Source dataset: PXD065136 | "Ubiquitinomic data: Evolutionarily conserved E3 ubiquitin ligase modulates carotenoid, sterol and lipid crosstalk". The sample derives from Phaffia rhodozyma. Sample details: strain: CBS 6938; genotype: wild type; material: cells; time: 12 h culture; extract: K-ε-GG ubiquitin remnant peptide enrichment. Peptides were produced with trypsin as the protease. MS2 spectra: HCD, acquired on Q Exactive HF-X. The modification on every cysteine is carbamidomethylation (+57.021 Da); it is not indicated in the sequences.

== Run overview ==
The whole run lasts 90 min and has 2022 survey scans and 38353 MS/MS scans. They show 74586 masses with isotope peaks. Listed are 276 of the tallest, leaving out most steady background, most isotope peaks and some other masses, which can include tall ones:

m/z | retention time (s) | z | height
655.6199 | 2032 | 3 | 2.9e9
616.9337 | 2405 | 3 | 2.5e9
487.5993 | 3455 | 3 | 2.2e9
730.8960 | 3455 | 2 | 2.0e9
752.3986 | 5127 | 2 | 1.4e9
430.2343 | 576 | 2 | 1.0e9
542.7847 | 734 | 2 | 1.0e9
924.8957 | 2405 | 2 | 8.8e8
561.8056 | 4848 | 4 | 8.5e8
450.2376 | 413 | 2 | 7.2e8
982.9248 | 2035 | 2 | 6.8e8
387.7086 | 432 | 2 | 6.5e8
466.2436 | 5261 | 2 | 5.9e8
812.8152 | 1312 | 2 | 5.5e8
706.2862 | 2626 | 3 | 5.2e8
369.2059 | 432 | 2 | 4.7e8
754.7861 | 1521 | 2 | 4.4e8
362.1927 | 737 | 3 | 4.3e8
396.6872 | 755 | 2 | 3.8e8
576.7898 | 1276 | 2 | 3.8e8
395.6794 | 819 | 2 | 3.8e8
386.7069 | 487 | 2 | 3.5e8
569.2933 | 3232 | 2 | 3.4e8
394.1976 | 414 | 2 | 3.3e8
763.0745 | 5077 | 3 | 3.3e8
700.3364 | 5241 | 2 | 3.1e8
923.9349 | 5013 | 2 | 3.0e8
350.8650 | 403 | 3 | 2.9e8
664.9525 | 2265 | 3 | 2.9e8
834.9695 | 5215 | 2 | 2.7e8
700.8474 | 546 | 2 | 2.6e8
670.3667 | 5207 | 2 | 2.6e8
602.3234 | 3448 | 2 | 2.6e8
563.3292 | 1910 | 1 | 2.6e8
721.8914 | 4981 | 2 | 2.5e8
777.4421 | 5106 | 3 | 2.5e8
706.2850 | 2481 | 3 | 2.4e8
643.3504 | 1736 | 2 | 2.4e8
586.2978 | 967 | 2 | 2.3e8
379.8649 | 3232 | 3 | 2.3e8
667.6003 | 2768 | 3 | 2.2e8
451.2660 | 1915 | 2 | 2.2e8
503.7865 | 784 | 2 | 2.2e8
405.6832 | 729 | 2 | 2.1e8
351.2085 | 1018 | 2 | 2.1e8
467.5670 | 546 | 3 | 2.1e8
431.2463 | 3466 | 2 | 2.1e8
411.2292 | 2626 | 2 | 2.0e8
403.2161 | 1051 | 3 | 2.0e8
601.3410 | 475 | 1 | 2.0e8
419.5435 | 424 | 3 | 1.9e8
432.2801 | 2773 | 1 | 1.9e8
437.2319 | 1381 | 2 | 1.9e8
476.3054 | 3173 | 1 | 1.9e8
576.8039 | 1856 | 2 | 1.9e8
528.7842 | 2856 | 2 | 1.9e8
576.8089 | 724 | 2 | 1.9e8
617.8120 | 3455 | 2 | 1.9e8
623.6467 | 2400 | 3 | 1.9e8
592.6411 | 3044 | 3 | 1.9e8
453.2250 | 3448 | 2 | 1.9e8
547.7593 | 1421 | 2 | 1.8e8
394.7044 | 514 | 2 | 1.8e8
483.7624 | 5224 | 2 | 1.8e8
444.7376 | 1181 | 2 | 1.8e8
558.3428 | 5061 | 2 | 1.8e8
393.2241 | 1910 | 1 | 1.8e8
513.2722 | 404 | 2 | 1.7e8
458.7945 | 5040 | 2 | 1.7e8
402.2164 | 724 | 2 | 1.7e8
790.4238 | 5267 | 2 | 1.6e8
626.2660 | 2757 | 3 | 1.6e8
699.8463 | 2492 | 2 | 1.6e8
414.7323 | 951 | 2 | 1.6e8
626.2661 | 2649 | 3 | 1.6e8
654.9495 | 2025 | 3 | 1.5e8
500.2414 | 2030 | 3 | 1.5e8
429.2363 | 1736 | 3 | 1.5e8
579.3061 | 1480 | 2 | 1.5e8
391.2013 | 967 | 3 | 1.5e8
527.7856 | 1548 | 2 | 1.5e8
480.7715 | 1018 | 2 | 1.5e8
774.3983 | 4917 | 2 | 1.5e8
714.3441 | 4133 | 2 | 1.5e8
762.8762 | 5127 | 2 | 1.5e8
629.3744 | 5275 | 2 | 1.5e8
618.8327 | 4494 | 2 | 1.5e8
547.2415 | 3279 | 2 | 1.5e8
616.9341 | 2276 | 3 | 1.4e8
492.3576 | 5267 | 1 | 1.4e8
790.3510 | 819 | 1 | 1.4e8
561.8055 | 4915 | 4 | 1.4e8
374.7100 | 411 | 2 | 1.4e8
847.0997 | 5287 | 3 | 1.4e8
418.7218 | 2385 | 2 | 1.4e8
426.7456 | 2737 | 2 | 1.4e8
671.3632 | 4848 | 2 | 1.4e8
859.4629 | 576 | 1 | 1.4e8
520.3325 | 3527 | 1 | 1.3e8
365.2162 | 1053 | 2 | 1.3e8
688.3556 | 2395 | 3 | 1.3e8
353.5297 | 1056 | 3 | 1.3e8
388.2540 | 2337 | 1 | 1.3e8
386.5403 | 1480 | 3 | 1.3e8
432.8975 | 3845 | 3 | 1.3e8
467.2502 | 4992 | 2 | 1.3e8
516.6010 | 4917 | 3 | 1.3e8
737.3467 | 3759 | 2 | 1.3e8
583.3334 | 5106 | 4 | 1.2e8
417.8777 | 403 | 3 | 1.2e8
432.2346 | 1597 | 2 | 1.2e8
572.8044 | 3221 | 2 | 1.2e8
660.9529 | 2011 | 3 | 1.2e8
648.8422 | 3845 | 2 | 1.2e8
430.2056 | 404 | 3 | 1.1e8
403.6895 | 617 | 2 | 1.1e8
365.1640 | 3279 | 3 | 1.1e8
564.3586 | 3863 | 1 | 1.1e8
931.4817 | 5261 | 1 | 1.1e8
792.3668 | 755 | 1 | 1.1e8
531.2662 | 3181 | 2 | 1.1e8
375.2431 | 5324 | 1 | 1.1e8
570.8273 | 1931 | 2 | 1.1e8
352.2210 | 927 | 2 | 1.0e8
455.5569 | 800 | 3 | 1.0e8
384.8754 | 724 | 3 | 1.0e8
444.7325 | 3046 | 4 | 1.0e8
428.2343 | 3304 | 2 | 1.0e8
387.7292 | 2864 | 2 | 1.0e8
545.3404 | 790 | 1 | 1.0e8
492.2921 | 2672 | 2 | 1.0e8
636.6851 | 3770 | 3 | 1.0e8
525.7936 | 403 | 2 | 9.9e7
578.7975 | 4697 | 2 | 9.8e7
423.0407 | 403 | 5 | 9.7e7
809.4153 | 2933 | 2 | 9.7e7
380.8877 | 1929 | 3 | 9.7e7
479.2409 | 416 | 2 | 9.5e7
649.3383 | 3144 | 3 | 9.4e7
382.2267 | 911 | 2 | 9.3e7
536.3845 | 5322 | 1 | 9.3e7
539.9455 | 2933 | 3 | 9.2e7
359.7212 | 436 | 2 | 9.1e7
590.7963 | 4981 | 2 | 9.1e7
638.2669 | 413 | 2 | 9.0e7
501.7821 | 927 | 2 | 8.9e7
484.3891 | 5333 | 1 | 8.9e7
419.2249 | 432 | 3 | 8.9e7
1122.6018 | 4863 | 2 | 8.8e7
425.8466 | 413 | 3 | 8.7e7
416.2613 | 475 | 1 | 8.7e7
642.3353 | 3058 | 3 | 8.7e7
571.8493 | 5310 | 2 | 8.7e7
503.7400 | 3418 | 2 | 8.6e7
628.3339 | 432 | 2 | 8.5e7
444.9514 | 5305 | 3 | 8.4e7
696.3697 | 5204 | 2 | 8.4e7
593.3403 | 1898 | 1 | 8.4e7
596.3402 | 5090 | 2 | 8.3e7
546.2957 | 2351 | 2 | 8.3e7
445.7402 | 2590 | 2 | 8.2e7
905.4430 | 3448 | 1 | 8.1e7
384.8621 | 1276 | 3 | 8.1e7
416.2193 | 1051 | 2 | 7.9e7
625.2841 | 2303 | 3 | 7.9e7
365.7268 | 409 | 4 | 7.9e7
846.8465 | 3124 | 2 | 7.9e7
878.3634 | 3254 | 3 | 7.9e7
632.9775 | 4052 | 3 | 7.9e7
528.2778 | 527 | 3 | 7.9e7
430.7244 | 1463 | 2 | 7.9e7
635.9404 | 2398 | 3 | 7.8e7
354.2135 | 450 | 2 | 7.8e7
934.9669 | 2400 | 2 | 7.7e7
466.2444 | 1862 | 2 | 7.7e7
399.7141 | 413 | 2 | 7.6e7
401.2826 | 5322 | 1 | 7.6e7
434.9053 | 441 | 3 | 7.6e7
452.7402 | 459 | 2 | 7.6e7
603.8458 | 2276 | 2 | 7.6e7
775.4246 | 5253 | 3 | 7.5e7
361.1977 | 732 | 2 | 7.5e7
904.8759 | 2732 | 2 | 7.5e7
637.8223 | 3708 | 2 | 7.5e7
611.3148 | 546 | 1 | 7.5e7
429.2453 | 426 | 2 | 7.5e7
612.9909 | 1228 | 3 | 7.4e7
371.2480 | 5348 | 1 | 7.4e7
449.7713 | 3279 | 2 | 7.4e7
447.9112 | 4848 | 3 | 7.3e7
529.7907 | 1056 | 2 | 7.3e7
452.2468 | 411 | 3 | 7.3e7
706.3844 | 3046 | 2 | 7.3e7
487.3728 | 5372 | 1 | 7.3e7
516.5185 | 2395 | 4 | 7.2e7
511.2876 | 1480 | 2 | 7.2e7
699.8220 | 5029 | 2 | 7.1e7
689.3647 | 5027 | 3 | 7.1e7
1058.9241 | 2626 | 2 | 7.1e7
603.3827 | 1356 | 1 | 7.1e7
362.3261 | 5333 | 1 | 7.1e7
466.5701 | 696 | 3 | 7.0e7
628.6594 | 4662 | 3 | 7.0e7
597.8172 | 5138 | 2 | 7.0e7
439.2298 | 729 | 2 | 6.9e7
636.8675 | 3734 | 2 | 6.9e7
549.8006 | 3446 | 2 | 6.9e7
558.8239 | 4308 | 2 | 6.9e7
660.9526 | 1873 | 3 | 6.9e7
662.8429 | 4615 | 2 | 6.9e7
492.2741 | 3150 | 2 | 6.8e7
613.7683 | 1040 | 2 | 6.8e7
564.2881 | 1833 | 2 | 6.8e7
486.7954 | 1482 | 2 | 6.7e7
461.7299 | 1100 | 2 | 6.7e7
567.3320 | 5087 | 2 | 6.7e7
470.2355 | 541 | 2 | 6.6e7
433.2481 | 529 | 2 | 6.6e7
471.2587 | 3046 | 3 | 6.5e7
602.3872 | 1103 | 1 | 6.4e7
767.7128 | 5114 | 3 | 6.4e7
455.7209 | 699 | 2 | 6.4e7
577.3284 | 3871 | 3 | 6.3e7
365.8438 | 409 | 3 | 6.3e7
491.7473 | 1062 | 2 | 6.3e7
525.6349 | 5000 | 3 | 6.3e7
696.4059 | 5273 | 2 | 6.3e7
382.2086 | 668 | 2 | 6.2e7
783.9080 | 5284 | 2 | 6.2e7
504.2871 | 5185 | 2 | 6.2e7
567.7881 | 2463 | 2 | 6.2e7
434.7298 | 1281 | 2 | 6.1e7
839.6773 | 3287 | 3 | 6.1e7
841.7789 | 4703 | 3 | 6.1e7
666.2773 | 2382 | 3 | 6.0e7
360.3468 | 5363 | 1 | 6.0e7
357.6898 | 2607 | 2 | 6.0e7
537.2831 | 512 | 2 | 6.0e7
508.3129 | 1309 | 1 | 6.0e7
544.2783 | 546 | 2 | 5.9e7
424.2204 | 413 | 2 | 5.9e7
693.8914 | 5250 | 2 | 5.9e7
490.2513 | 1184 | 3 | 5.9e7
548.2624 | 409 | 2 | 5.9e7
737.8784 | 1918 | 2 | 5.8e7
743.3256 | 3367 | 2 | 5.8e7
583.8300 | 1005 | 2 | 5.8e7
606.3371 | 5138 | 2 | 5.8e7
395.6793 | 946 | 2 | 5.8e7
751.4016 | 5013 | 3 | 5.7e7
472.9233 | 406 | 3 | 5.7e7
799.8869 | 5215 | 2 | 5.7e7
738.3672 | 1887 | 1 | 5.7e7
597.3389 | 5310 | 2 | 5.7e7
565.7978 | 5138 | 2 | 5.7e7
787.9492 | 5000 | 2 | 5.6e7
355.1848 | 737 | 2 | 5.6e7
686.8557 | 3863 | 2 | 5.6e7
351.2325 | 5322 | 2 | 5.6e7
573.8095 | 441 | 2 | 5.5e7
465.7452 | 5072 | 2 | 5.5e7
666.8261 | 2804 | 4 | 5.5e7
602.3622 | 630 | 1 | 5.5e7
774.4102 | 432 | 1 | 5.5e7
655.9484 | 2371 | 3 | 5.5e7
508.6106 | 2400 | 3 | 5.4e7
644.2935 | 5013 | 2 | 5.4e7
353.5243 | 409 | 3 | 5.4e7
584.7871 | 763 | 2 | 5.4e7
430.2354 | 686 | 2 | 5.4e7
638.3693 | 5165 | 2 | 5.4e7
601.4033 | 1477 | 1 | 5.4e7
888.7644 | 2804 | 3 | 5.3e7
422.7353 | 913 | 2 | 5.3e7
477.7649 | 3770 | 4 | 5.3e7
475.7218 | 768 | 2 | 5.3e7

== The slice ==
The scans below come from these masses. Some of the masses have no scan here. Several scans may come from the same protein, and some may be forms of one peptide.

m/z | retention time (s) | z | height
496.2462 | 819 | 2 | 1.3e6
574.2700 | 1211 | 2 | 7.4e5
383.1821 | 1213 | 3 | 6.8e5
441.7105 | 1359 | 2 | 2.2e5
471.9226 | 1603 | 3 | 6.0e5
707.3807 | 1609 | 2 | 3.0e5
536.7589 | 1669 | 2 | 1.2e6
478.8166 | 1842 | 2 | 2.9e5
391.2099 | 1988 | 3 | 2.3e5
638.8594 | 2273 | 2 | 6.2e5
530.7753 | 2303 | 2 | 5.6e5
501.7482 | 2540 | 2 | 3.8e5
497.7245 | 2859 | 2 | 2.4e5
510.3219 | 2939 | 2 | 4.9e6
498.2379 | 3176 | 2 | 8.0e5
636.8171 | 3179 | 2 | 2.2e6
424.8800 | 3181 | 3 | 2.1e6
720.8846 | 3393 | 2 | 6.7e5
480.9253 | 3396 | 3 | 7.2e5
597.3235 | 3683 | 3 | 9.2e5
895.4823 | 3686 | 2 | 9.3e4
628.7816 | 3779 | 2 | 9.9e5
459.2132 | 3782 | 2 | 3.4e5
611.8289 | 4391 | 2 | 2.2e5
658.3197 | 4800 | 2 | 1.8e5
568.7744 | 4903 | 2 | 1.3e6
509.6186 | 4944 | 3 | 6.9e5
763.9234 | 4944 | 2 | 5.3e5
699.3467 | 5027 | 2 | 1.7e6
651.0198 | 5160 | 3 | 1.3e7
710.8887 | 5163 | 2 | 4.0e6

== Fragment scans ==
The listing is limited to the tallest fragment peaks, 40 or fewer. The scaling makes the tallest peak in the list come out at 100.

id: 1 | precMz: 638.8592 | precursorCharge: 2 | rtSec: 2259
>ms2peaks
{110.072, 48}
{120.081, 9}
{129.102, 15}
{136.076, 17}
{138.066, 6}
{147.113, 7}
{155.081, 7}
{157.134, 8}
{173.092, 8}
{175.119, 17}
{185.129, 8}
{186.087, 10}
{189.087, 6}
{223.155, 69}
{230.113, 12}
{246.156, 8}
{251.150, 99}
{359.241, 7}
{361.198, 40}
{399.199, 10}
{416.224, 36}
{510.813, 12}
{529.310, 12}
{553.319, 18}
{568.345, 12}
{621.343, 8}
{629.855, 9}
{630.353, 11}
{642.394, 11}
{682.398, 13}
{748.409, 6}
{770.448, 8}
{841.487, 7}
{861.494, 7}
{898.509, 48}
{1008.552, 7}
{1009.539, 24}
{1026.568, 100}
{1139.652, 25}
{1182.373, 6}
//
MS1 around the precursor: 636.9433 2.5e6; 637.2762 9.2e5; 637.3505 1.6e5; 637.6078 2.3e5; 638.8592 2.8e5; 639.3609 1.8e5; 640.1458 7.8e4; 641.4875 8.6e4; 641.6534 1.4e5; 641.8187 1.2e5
Proposed peptide: HLQGAQILPSGR 99%
From: NAD(+) diphosphatase (A0A0F7SYX7, Phaffia rhodozyma)
Ions assigned: 110.072 -> Imm-H, 175.119 -> y1+, 186.087 -> internal-QG, 223.155 -> a2+, 251.150 -> b2+, 361.198 -> b3-H2O+, 399.199 -> y4-NH3+, 416.224 -> y4+, 529.310 -> y5+, 629.855 -> precursor-H2O++, 630.353 -> precursor-H2O++ 13C, 642.394 -> y6+, 748.409 -> b7+, 770.448 -> y7+, 841.487 -> y8+, 861.494 -> b8+, 898.509 -> y9+, 1008.552 -> y10-H2O+, 1009.539 -> y10-NH3+, 1026.568 -> y10+, 1139.652 -> y11+

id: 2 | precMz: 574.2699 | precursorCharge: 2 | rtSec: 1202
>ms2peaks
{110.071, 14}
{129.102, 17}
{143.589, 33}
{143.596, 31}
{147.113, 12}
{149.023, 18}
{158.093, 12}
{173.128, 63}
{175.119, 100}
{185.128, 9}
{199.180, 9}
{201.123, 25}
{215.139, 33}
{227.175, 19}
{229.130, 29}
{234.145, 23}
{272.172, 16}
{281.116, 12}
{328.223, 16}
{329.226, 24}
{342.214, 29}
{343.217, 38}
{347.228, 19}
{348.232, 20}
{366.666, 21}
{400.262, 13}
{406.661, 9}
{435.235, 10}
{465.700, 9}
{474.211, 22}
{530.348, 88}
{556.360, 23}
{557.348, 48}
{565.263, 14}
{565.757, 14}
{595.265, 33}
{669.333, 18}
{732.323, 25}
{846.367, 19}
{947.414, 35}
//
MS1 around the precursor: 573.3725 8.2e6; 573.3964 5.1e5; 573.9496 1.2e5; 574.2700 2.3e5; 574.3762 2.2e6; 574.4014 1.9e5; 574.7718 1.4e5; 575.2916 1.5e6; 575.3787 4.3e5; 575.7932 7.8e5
Proposed peptide: SLTNHCYPR 99%
From: NAD(+) diphosphatase (A0A0F7SYX7, Phaffia rhodozyma)
Ions assigned: 110.071 -> Imm-H, 158.093 -> y1-NH3+, 173.128 -> a2+, 175.119 -> y1+, 201.123 -> b2+, 215.139 -> internal-LT, 272.172 -> y2+, 366.666 -> y5++, 435.235 -> y3+, 465.700 -> y7-NH3++, 474.211 -> y7++, 565.263 -> precursor-H2O++, 565.757 -> precursor-NH3++, 595.265 -> y4+, 732.323 -> y5+, 846.367 -> y6+, 947.414 -> y7+

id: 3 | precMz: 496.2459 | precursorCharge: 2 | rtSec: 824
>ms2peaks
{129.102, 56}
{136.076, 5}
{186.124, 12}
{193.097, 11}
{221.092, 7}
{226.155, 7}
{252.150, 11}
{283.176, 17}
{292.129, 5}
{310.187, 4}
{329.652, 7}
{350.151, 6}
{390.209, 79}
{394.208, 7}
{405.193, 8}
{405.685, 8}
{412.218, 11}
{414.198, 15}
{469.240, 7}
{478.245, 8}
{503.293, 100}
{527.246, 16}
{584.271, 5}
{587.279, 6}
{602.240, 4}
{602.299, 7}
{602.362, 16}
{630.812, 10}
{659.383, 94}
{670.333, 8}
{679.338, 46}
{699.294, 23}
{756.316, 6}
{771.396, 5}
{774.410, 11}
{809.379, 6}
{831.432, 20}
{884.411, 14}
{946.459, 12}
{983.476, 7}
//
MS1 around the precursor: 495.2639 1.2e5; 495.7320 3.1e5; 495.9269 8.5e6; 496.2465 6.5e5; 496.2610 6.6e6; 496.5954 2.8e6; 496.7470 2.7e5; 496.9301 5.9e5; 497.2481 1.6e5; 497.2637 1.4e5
Proposed peptide: GYAIHDTSK 90%
From: alcohol dehydrogenase (NADP(+)) (ADH6, A0A0F7SFN0, Phaffia rhodozyma)
Ions assigned: 129.102 -> y1-H2O+, 136.076 -> Imm-Y, 193.097 -> a2+, 221.092 -> b2+, 292.129 -> b3+, 587.279 -> y5+, 771.396 -> y7+

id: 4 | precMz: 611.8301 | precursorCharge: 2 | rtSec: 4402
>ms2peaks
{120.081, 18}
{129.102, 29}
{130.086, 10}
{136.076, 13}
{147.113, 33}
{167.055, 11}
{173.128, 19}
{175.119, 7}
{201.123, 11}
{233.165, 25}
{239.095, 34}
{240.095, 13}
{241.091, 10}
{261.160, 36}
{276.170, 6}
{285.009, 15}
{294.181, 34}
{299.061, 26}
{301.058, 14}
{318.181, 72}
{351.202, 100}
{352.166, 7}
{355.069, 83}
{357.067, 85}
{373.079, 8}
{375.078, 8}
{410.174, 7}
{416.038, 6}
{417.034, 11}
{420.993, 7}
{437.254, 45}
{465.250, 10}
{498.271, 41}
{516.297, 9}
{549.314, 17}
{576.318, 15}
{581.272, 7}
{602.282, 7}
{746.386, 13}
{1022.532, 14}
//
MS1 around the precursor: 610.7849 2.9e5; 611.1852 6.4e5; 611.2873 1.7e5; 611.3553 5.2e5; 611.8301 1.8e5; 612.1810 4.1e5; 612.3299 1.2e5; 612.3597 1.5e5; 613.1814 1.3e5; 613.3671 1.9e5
Proposed peptide: TVYLTEPMIR 60%; anything else 40%
From: DNA replication checkpoint protein CHL12/CTF18 (A0A0F7SI36, Phaffia rhodozyma), if the peptide is right
Ions assigned: 136.076 -> Imm-Y, 173.128 -> a2+, 175.119 -> y1+, 201.123 -> b2+, 516.297 -> y4+, 746.386 -> y6+, 1022.532 -> y8+

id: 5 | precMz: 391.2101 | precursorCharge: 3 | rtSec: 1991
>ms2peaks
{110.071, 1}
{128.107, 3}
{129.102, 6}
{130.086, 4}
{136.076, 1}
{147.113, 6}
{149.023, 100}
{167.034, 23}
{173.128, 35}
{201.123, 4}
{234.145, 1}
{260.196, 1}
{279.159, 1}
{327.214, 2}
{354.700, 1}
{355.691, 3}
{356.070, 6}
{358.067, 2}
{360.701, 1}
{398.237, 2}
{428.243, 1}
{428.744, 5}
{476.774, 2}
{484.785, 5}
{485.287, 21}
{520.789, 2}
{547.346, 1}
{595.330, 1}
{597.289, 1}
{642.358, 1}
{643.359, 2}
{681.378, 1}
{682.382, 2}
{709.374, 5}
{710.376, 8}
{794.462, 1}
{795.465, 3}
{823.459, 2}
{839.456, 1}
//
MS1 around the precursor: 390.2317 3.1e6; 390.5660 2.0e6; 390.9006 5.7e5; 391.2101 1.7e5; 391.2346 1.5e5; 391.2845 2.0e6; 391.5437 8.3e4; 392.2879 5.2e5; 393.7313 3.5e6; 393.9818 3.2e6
Proposed peptide: MGADHIIVTSK 90%
From: alcohol dehydrogenase (NADP(+)) (ADH6, A0A0F7SFN0, Phaffia rhodozyma)
Ions assigned: 110.071 -> Imm-H, 129.102 -> y1-H2O+, 130.086 -> y1-NH3+, 147.113 -> y1+, 234.145 -> y2+, 520.789 -> y10++, 547.346 -> y5+

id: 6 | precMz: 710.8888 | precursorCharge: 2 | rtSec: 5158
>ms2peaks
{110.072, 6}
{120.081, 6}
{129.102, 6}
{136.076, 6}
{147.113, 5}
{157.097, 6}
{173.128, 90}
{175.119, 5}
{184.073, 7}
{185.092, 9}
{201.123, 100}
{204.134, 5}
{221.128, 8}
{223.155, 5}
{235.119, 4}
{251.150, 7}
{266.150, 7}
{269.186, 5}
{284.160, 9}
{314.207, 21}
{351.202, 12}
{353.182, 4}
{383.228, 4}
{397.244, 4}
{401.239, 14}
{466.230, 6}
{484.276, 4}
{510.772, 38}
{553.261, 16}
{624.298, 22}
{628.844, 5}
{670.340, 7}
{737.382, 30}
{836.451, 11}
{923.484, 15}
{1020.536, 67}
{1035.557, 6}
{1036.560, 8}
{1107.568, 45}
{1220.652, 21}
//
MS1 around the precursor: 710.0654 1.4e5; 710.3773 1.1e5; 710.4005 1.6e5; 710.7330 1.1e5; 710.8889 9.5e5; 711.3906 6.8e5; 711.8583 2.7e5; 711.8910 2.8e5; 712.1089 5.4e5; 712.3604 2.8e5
Proposed peptide: SIISPSVLASDFGK 99%
From: Ribulose-phosphate 3-epimerase (A0A0F7SQZ1, Phaffia rhodozyma)
Ions assigned: 120.081 -> Imm-F, 129.102 -> y1-H2O+, 147.113 -> y1+, 157.097 -> internal-SP-CO, 173.128 -> a2+, 185.092 -> internal-SP, 201.123 -> b2+, 204.134 -> y2+, 266.150 -> internal-PSV-H2O, 284.160 -> internal-PSV, 314.207 -> b3+, 351.202 -> y3+, 383.228 -> b4-H2O+, 397.244 -> internal-PSVL, 401.239 -> b4+, 466.230 -> y4+, 510.772 -> y10++, 553.261 -> y5+, 624.298 -> y6+, 737.382 -> y7+, 836.451 -> y8+, 923.484 -> y9+, 1020.536 -> y10+, 1107.568 -> y11+, 1220.652 -> y12+

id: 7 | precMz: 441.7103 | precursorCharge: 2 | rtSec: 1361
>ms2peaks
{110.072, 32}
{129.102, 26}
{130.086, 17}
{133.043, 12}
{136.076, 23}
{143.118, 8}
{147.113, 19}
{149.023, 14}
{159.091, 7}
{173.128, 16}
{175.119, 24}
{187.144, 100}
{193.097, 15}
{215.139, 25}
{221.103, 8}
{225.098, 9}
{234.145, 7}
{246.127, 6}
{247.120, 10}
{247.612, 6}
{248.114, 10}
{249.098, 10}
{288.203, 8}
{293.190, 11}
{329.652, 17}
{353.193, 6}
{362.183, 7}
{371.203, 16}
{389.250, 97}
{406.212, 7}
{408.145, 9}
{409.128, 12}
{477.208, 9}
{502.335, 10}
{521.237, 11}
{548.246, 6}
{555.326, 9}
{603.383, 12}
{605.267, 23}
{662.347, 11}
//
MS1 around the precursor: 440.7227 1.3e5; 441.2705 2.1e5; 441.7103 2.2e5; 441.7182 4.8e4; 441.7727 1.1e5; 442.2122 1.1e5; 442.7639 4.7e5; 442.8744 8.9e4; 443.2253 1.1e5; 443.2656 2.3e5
Proposed peptide: [Gln->pyro-Glu]-QIHDAGMK 99%
From: Ribulose-phosphate 3-epimerase (A0A0F7SQZ1, Phaffia rhodozyma)
Ions assigned: 110.072 -> Imm-H, 129.102 -> y1-H2O+, 130.086 -> y1-NH3+, 147.113 -> y1+, 329.652 -> y6++, 362.183 -> b3+, 406.212 -> y4+, 477.208 -> b4+, 521.237 -> y5+, 548.246 -> b5+, 605.267 -> b6+

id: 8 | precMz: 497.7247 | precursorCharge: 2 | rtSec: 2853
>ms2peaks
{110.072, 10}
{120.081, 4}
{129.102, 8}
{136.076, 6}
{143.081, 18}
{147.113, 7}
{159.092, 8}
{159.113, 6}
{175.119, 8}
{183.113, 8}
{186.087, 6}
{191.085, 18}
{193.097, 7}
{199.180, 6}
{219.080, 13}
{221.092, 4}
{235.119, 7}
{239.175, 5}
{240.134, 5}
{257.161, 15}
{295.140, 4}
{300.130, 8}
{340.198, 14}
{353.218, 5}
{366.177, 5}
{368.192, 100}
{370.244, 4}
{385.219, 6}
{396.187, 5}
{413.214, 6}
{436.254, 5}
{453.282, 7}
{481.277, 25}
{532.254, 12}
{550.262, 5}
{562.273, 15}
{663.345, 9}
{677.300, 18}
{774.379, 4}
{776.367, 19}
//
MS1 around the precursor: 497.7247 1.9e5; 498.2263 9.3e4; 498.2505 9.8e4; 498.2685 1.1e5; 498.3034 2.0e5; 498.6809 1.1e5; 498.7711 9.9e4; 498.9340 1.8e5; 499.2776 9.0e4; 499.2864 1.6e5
Proposed peptide: SMVDWNSR 99%
From: NAD(+) diphosphatase (A0A0F7SYX7, Phaffia rhodozyma)
Ions assigned: 159.092 -> Imm-W, 175.119 -> y1+, 191.085 -> a2+, 219.080 -> b2+, 562.273 -> y4+, 677.300 -> y5+, 776.367 -> y6+

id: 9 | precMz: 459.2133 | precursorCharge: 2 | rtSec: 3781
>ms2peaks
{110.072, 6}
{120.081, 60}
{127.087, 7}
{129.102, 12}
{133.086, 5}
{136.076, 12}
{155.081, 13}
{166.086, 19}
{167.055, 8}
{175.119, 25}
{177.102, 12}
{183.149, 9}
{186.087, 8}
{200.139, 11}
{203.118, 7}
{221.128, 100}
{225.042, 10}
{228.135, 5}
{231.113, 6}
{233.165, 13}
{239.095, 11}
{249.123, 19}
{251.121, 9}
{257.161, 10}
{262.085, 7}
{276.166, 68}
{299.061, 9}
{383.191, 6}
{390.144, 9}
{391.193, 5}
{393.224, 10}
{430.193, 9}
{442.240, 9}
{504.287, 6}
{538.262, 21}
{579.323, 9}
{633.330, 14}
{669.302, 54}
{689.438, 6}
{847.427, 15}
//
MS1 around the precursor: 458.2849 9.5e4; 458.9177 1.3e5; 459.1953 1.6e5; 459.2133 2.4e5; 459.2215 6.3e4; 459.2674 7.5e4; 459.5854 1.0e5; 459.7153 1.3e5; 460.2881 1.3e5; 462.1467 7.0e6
Proposed peptide: TFMFDTR 99%
From: Dynactin subunit 4 (A0A0F7SSP0, Phaffia rhodozyma)
Ions assigned: 120.081 -> Imm-F, 175.119 -> y1+, 221.128 -> a2+, 231.113 -> b2-H2O+, 249.123 -> b2+, 276.166 -> y2+, 391.193 -> y3+, 538.262 -> y4+, 669.302 -> y5+

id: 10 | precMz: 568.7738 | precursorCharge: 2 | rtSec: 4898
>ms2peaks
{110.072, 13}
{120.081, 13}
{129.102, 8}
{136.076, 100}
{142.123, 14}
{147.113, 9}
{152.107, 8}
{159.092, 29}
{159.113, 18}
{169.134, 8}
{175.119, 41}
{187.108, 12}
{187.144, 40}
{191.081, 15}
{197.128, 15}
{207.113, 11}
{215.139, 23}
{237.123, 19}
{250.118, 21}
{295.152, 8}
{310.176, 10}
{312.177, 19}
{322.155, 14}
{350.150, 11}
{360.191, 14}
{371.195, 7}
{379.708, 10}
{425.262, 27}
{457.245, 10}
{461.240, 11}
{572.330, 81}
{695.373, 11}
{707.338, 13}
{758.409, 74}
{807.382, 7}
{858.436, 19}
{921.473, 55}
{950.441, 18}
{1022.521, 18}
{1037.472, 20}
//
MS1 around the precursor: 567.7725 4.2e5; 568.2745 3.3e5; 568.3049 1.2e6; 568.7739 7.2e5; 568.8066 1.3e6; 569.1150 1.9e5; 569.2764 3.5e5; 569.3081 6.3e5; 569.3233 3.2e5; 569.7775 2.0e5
Proposed peptide: VSGWSYFYK 99%
From: DUF1772-domain-containing protein (A0A0F7SH87, Phaffia rhodozyma)
Ions assigned: 120.081 -> Imm-F, 129.102 -> y1-H2O+, 136.076 -> Imm-Y, 147.113 -> y1+, 159.092 -> Imm-W, 159.113 -> a2+, 187.108 -> b2+, 310.176 -> y2+, 457.245 -> y3+, 707.338 -> y5+, 950.441 -> y7+, 1037.472 -> y8+

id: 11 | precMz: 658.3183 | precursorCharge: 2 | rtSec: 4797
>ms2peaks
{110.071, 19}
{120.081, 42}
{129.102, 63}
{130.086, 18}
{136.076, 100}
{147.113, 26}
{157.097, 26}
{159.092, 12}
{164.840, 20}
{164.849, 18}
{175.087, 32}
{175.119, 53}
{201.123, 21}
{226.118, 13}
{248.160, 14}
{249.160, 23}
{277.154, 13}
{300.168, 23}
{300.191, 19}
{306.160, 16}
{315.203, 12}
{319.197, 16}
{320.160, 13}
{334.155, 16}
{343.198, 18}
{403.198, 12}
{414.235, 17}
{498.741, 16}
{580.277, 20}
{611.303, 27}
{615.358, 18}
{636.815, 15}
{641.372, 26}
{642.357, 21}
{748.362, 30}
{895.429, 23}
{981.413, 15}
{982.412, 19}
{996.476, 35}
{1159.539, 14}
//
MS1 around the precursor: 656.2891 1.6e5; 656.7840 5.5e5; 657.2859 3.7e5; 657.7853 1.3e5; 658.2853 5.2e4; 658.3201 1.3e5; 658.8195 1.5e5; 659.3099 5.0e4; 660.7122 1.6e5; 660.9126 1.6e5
Proposed peptide: [Carbamyl]-LYTFHYEATK 85%; anything else 15%
From: Ribulose-phosphate 3-epimerase (A0A0F7SQZ1, Phaffia rhodozyma)
Ions assigned: 110.071 -> Imm-H, 120.081 -> Imm-F, 129.102 -> a1+, 130.086 -> y1-NH3+, 136.076 -> Imm-Y, 147.113 -> y1+, 157.097 -> b1+, 248.160 -> y2+, 319.197 -> y3+, 320.160 -> b2+, 403.198 -> b3-H2O+, 498.741 -> y8++, 580.277 -> y9++, 611.303 -> y5+, 748.362 -> y6+, 895.429 -> y7+, 996.476 -> y8+, 1159.539 -> y9+

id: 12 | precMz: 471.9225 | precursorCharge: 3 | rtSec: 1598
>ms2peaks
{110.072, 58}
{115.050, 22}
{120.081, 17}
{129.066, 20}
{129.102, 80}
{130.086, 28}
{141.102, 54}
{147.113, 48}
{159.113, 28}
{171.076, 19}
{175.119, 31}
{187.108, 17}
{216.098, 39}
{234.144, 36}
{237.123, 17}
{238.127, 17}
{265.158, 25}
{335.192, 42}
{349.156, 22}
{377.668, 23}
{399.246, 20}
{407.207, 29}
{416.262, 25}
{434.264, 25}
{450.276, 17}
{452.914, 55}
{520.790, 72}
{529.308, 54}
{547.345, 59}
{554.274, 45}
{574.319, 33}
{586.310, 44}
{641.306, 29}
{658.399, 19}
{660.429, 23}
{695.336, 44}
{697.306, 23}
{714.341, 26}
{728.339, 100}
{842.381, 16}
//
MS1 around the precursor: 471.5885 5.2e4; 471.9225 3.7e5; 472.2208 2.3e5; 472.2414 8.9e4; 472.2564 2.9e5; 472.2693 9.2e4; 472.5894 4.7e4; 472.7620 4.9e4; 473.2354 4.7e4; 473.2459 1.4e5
Against scan 5, the neutral mass is about 242.14 Da heavier. The peaks in common include that scan's y1+, y2+, y5+ and y10++.
Proposed peptide: K[GG]MGADHIIVTSK 99%
From: alcohol dehydrogenase (NADP(+)) (ADH6, A0A0F7SFN0, Phaffia rhodozyma)
Ions assigned: 110.072 -> Imm-H, 129.102 -> y1-H2O+, 130.086 -> y1-NH3+, 147.113 -> y1+, 234.144 -> y2+, 335.192 -> y3+, 377.668 -> b6++, 399.246 -> y7++, 434.264 -> y4+, 520.790 -> y10++, 547.345 -> y5+, 586.310 -> y11++, 660.429 -> y6+
Another precursor seems to contribute: TNSSFMTR (2+, m/z 472.22): 175.119 -> y1+, 216.098 -> b2+, 407.207 -> y3+, 554.274 -> y4+, 641.306 -> y5+, 728.339 -> y6+, 842.381 -> y7+

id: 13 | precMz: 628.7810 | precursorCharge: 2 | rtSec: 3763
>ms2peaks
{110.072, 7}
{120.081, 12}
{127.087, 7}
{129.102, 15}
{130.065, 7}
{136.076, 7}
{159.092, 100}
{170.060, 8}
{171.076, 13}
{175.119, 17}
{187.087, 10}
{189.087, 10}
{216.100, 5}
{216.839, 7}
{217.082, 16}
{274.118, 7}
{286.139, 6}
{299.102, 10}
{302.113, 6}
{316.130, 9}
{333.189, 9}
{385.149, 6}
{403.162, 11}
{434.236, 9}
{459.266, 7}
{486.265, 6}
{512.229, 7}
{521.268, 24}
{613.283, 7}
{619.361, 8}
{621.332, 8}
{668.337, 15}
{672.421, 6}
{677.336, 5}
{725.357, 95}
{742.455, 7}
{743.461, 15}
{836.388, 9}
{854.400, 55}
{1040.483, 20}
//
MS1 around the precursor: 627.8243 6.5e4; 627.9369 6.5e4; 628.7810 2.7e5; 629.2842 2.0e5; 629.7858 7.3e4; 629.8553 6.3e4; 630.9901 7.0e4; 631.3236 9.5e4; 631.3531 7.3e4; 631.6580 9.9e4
Proposed peptide: TDWEGFSTGTR 99%
From: allantoinase (A0A0F7SQM0, Phaffia rhodozyma)
Ions assigned: 120.081 -> Imm-F, 159.092 -> Imm-W, 175.119 -> y1+, 189.087 -> a2+, 217.082 -> b2+, 274.118 -> internal-DW-CO, 302.113 -> internal-DW, 316.130 -> internal-WE, 333.189 -> y3+, 385.149 -> b3-H2O+, 403.162 -> b3+, 434.236 -> y4+, 512.229 -> y9-NH3++, 521.268 -> y5+, 668.337 -> y6+, 725.357 -> y7+, 836.388 -> y8-H2O+, 854.400 -> y8+, 1040.483 -> y9+

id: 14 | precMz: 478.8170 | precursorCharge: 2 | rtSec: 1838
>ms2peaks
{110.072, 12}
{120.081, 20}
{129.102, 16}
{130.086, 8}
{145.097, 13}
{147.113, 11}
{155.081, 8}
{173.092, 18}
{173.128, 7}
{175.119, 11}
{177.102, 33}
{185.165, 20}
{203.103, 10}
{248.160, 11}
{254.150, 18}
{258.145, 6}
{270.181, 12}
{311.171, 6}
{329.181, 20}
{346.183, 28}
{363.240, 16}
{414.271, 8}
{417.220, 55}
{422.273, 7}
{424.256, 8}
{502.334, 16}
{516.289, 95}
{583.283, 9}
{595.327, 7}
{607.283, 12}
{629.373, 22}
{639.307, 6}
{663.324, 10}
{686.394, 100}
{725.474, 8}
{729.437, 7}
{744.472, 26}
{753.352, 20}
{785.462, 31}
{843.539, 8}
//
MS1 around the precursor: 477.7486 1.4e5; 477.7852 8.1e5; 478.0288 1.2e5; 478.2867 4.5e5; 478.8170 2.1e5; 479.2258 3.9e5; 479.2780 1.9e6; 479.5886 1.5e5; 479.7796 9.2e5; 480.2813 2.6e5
Proposed peptide: IVK[GG]TILR 90%
From: allantoinase (A0A0F7SQM0, Phaffia rhodozyma)
Ions assigned: 175.119 -> y1+, 185.165 -> a2+, 422.273 -> y6++, 502.334 -> y4+, 744.472 -> y5+, 843.539 -> y6+
Another precursor seems to contribute: ATVGIVAGGGR (2+, m/z 479.28): 173.092 -> b2+, 329.181 -> b4+, 346.183 -> y4+, 417.220 -> y5+, 516.289 -> y6+, 629.373 -> y7+, 686.394 -> y8+, 785.462 -> y9+

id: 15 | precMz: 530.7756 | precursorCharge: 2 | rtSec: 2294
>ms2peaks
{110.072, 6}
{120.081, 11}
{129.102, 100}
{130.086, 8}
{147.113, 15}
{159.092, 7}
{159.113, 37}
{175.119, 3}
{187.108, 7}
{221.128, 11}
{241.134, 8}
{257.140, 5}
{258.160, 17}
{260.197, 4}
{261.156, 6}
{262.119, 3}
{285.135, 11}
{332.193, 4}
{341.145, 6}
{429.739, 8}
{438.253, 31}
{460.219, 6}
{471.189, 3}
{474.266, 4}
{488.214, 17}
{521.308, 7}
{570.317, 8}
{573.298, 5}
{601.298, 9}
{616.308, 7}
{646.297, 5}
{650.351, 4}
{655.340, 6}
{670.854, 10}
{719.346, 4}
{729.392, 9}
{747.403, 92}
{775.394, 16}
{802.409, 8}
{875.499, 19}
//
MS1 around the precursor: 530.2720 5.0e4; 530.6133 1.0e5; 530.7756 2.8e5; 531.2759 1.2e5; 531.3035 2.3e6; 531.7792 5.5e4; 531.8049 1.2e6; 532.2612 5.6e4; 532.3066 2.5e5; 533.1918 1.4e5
Proposed peptide: WVSDVAAAGGK 99%
From: Ribulose-phosphate 3-epimerase (A0A0F7SQZ1, Phaffia rhodozyma)
Ions assigned: 129.102 -> y1-H2O+, 130.086 -> y1-NH3+, 147.113 -> y1+, 159.092 -> Imm-W, 187.108 -> y2-NH3+, 258.160 -> a2+, 261.156 -> y3+, 332.193 -> y4+, 460.219 -> a4+, 474.266 -> y6+, 488.214 -> b4+, 775.394 -> y9+
Another precursor seems to contribute: SVKPENFIK (2+, m/z 531.30): 260.197 -> y2+, 521.308 -> y4+, 650.351 -> y5+, 655.340 -> b6+, 747.403 -> y6+, 802.409 -> b7+, 875.499 -> y7+

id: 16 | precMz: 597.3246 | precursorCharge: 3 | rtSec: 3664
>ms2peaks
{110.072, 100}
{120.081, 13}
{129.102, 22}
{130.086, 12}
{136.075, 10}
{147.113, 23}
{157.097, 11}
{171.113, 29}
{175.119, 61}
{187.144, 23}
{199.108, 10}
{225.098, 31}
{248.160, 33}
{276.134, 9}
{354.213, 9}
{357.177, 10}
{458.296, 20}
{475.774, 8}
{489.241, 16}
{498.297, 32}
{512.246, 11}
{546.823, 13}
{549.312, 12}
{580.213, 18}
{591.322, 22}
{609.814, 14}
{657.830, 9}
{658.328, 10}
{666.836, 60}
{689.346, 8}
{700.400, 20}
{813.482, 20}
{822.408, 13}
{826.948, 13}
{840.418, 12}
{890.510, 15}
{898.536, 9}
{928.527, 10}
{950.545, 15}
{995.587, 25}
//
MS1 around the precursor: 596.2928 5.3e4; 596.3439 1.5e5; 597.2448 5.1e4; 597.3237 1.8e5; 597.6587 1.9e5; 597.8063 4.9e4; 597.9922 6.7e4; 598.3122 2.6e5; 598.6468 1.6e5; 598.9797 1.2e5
Proposed peptide: HSSSLLSQHLQNPLTK 99%
From: NAD(+) diphosphatase (A0A0F7SYX7, Phaffia rhodozyma)
Ions assigned: 110.072 -> Imm-H, 129.102 -> y1-H2O+, 130.086 -> y1-NH3+, 147.113 -> y1+, 225.098 -> b2+, 248.160 -> y2+, 458.296 -> y4+, 475.774 -> y8++, 489.241 -> b9++, 512.246 -> b5+, 591.322 -> precursor-H2O+++, 609.814 -> b11++, 657.830 -> b12-H2O++, 658.328 -> b12-NH3++, 666.836 -> b12++, 700.400 -> y6+, 813.482 -> y7+, 822.408 -> b8-H2O+, 826.948 -> y15++, 840.418 -> b8+, 950.545 -> y8+

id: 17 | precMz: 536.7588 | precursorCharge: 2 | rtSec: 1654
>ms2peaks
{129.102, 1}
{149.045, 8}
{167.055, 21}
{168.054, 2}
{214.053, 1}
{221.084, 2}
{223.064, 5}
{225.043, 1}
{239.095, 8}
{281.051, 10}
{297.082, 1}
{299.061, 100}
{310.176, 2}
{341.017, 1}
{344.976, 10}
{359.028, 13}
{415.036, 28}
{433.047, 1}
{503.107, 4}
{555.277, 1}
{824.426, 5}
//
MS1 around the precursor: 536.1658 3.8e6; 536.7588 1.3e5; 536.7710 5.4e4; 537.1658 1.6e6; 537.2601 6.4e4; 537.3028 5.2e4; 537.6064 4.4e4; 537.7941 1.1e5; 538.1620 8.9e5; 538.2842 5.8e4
Proposed peptide: TM[Oxidation]GGYSTAIR 60%; anything else 40%
From: alcohol dehydrogenase (NADP(+)) (ADH6, A0A0F7SFN0, Phaffia rhodozyma), if the peptide is right
Ions assigned: 824.426 -> y8+

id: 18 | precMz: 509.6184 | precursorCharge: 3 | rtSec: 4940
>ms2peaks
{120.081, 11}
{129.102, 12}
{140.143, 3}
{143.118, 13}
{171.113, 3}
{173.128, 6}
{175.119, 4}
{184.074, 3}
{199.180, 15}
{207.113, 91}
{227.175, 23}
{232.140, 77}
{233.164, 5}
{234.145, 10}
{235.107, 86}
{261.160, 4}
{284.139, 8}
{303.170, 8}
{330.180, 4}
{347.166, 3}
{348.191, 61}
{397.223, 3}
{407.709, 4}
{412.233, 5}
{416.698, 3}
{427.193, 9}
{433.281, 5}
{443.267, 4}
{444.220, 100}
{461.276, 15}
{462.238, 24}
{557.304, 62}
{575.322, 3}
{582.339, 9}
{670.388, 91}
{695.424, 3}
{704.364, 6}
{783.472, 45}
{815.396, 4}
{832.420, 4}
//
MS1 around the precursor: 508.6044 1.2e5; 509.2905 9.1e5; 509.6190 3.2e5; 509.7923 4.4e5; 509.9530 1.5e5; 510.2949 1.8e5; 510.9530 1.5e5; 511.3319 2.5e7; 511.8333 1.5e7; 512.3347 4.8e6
Proposed peptide: GIKPWIQELPMSK 99%
From: alcohol dehydrogenase (NADP(+)) (ADH6, A0A0F7SFN0, Phaffia rhodozyma)
Ions assigned: 129.102 -> y1-H2O+, 143.118 -> a2+, 171.113 -> b2+, 234.145 -> y2+, 397.223 -> internal-PWI, 407.709 -> y7-H2O++, 412.233 -> internal-KPW, 462.238 -> y4+, 575.322 -> y5+, 582.339 -> b5+, 695.424 -> b6+, 704.364 -> y6+, 815.396 -> y7-NH3+, 832.420 -> y7+
Another precursor seems to contribute: SFILIPDGR (2+, m/z 509.29): 175.119 -> y1+, 232.140 -> y2+, 235.107 -> b2+, 347.166 -> y3+, 348.191 -> b3+, 444.220 -> y4+, 461.276 -> b4+, 557.304 -> y5+, 670.388 -> y6+, 783.472 -> y7+

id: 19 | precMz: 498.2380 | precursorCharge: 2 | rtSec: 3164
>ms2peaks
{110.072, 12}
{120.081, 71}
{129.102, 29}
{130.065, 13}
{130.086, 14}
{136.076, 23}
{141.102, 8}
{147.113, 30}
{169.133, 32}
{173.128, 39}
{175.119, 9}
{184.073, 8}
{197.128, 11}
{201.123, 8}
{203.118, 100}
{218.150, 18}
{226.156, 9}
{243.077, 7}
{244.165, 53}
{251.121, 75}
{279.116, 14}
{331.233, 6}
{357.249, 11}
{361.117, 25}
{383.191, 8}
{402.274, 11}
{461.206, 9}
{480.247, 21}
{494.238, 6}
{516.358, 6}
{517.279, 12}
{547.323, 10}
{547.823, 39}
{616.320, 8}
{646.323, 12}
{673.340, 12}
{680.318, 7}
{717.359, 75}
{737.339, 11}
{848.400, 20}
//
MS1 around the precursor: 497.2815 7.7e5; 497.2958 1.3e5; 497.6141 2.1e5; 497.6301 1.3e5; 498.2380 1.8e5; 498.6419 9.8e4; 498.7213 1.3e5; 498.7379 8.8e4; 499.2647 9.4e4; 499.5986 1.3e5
Proposed peptide: FMAECLPK 99%
From: Ribulose-phosphate 3-epimerase (A0A0F7SQZ1, Phaffia rhodozyma)
Ions assigned: 120.081 -> Imm-F, 129.102 -> y1-H2O+, 130.086 -> y1-NH3+, 147.113 -> y1+, 226.156 -> y2-H2O+, 244.165 -> y2+, 251.121 -> a2+, 279.116 -> b2+, 357.249 -> y3+, 361.117 -> internal-AEC, 517.279 -> y4+, 646.323 -> y5+, 717.359 -> y6+, 848.400 -> y7+

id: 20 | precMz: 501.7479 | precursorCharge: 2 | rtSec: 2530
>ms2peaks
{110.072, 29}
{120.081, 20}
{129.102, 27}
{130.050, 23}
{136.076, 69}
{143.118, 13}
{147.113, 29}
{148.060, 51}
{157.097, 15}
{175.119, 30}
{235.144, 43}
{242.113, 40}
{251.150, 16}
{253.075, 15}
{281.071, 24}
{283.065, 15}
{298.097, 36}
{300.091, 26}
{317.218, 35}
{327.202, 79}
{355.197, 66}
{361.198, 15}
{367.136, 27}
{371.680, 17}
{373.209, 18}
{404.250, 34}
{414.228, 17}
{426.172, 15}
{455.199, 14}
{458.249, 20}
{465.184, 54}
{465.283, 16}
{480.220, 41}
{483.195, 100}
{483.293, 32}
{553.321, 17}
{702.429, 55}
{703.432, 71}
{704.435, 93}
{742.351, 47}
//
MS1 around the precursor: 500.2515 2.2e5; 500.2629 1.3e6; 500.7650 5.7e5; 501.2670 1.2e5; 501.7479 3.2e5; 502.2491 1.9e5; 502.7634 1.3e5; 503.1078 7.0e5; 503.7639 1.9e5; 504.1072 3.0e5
Proposed peptide: YVLHNDIE 90%
From: alcohol dehydrogenase (NADP(+)) (ADH6, A0A0F7SFN0, Phaffia rhodozyma)
Ions assigned: 110.072 -> Imm-H, 130.050 -> y1-H2O+, 136.076 -> Imm-Y, 148.060 -> y1+, 235.144 -> a2+, 371.680 -> b6++, 742.351 -> b6+

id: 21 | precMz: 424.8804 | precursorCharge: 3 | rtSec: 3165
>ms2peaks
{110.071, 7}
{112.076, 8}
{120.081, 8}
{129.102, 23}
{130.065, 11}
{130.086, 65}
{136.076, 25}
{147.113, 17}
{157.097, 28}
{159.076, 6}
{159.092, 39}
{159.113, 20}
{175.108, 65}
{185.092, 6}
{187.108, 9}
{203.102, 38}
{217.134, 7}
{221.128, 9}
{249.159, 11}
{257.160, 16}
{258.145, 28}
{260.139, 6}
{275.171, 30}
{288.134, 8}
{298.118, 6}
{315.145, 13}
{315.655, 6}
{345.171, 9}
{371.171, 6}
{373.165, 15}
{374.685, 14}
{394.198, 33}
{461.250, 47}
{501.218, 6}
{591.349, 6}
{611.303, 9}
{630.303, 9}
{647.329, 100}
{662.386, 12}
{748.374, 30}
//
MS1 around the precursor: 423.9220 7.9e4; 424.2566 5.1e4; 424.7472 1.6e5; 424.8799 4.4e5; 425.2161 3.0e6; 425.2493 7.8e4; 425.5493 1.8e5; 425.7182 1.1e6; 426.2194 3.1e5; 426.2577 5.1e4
Against scan 11, this peptide measures about 43.00 Da lighter. Shared peaks include scan 11's y1+, y5+ and y6+.
Proposed peptide: LYTFHYEATK 90%
From: Ribulose-phosphate 3-epimerase (A0A0F7SQZ1, Phaffia rhodozyma)
Ions assigned: 110.071 -> Imm-H, 120.081 -> Imm-F, 129.102 -> y1-H2O+, 130.086 -> y1-NH3+, 136.076 -> Imm-Y, 147.113 -> y1+, 249.159 -> a2+, 374.685 -> y6++, 611.303 -> y5+, 748.374 -> y6+

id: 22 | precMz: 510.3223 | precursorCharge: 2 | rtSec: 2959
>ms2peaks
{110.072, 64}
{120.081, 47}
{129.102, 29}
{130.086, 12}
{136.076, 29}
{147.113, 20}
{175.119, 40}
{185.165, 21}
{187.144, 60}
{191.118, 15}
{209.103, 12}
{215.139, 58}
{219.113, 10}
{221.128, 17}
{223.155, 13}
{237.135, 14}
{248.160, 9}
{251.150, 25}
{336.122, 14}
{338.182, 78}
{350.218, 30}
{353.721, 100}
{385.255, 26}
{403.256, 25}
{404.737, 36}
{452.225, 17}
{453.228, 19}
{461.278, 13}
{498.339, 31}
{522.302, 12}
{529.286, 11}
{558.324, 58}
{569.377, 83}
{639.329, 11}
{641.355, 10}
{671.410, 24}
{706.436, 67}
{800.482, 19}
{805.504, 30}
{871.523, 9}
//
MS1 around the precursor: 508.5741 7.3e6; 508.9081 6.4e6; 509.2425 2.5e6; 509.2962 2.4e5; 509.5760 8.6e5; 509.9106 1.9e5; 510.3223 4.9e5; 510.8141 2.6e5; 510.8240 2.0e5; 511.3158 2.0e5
Proposed peptide: TLVHAIPIR 99%
From: DUF1772-domain-containing protein (A0A0F7SH87, Phaffia rhodozyma)
Ions assigned: 110.072 -> Imm-H, 175.119 -> y1+, 187.144 -> a2+, 209.103 -> internal-HA, 215.139 -> b2+, 237.135 -> internal-VH, 350.218 -> internal-LVH, 353.721 -> y6++, 385.255 -> y3+, 403.256 -> y7++, 498.339 -> y4+, 522.302 -> b5+, 569.377 -> y5+, 706.436 -> y6+, 805.504 -> y7+

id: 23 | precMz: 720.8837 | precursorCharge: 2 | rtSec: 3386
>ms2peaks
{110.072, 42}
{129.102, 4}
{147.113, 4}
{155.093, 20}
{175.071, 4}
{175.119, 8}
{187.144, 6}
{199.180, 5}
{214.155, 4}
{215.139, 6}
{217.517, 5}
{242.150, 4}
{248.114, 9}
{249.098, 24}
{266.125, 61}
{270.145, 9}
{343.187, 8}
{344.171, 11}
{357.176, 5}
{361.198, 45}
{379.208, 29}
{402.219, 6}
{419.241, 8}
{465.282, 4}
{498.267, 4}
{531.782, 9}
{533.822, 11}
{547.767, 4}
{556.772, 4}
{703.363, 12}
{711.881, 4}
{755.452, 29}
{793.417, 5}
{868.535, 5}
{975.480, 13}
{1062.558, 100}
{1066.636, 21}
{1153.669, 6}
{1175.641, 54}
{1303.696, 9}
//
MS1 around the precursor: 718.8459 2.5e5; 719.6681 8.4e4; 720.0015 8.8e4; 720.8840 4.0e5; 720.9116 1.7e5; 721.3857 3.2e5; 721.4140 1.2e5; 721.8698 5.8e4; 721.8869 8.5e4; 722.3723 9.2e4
Proposed peptide: HQLPTASSSIPFR 99%
From: NAD(+) diphosphatase (A0A0F7SYX7, Phaffia rhodozyma)
Ions assigned: 110.072 -> Imm-H, 175.071 -> internal-SS, 175.119 -> y1+, 214.155 -> internal-QL-CO, 242.150 -> internal-QL, 248.114 -> b2-H2O+, 249.098 -> b2-NH3+, 266.125 -> b2+, 270.145 -> internal-PTA, 357.176 -> internal-PTAS, 361.198 -> b3-H2O+, 379.208 -> b3+, 419.241 -> y3+, 531.782 -> y10++, 711.881 -> precursor-H2O++, 793.417 -> y7+, 1062.558 -> y10+, 1175.641 -> y11+, 1303.696 -> y12+

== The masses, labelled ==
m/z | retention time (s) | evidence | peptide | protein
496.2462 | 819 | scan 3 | GYAIHDTSK | ADH6
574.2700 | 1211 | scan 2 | SLTNHCYPR | NAD(+) diphosphatase (A0A0F7SYX7)
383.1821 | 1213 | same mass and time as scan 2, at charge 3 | SLTNHCYPR | NAD(+) diphosphatase (A0A0F7SYX7)
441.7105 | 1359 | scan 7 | [Gln->pyro-Glu]-QIHDAGMK | Ribulose-phosphate 3-epimerase (A0A0F7SQZ1)
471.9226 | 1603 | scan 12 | K[GG]MGADHIIVTSK | ADH6
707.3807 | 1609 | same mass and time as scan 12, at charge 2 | K[GG]MGADHIIVTSK | ADH6
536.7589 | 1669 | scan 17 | TM[Oxidation]GGYSTAIR (uncertain) | ADH6, if the peptide is right
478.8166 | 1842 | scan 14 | IVK[GG]TILR | allantoinase (A0A0F7SQM0)
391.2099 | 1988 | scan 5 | MGADHIIVTSK | ADH6
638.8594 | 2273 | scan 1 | HLQGAQILPSGR | NAD(+) diphosphatase (A0A0F7SYX7)
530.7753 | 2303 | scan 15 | WVSDVAAAGGK | Ribulose-phosphate 3-epimerase (A0A0F7SQZ1)
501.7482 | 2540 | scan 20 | YVLHNDIE | ADH6
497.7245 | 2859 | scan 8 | SMVDWNSR | NAD(+) diphosphatase (A0A0F7SYX7)
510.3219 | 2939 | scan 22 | TLVHAIPIR | DUF1772-domain-containing protein (A0A0F7SH87)
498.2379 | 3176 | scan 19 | FMAECLPK | Ribulose-phosphate 3-epimerase (A0A0F7SQZ1)
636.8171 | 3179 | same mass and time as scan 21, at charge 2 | LYTFHYEATK | Ribulose-phosphate 3-epimerase (A0A0F7SQZ1)
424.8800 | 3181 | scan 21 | LYTFHYEATK | Ribulose-phosphate 3-epimerase (A0A0F7SQZ1)
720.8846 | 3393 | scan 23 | HQLPTASSSIPFR | NAD(+) diphosphatase (A0A0F7SYX7)
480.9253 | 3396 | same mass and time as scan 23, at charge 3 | HQLPTASSSIPFR | NAD(+) diphosphatase (A0A0F7SYX7)
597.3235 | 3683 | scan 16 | HSSSLLSQHLQNPLTK | NAD(+) diphosphatase (A0A0F7SYX7)
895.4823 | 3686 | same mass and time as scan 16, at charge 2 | HSSSLLSQHLQNPLTK | NAD(+) diphosphatase (A0A0F7SYX7)
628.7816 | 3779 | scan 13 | TDWEGFSTGTR | allantoinase (A0A0F7SQM0)
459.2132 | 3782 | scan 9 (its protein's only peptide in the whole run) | TFMFDTR | Dynactin subunit 4 (A0A0F7SSP0) (rests on one peptide)
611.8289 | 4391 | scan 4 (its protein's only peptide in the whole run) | TVYLTEPMIR (uncertain) | DNA replication checkpoint protein CHL12/CTF18 (A0A0F7SI36), if the peptide is right (rests on one peptide)
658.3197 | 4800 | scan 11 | [Carbamyl]-LYTFHYEATK | Ribulose-phosphate 3-epimerase (A0A0F7SQZ1)
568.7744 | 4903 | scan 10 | VSGWSYFYK | DUF1772-domain-containing protein (A0A0F7SH87)
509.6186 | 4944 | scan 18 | GIKPWIQELPMSK | ADH6
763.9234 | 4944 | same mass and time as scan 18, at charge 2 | GIKPWIQELPMSK | ADH6
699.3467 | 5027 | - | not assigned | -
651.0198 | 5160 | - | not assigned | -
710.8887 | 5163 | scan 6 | SIISPSVLASDFGK | Ribulose-phosphate 3-epimerase (A0A0F7SQZ1)

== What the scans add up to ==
- Scans 1, 2, 8, 16 and 23: 5 peptides of NAD(+) diphosphatase (A0A0F7SYX7, Phaffia rhodozyma). These scans cover residues 77-92, 138-149, 242-249, 290-298 and 433-445 of its 479 residues.
- Scans 3, 5, 12, 18 and 20: 5 peptides of alcohol dehydrogenase (NADP(+)) (ADH6, A0A0F7SFN0, Phaffia rhodozyma). These scans cover residues 5-13, 216-227, 313-325 and 342-349 of its 349 residues. Scan 17 may belong here too.
- Scans 6, 7, 11, 15, 19 and 21: 5 peptides of Ribulose-phosphate 3-epimerase (A0A0F7SQZ1, Phaffia rhodozyma). These scans cover residues 5-18, 78-98, 106-113 and 152-159 of its 228 residues.
- Scans 10 and 22: 2 peptides of DUF1772-domain-containing protein (A0A0F7SH87, Phaffia rhodozyma). These scans cover residues 13-21 and 63-71 of its 185 residues.
- Scans 13 and 14: 2 peptides of allantoinase (A0A0F7SQM0, Phaffia rhodozyma). These scans cover residues 80-90 and 438-444 of its 466 residues.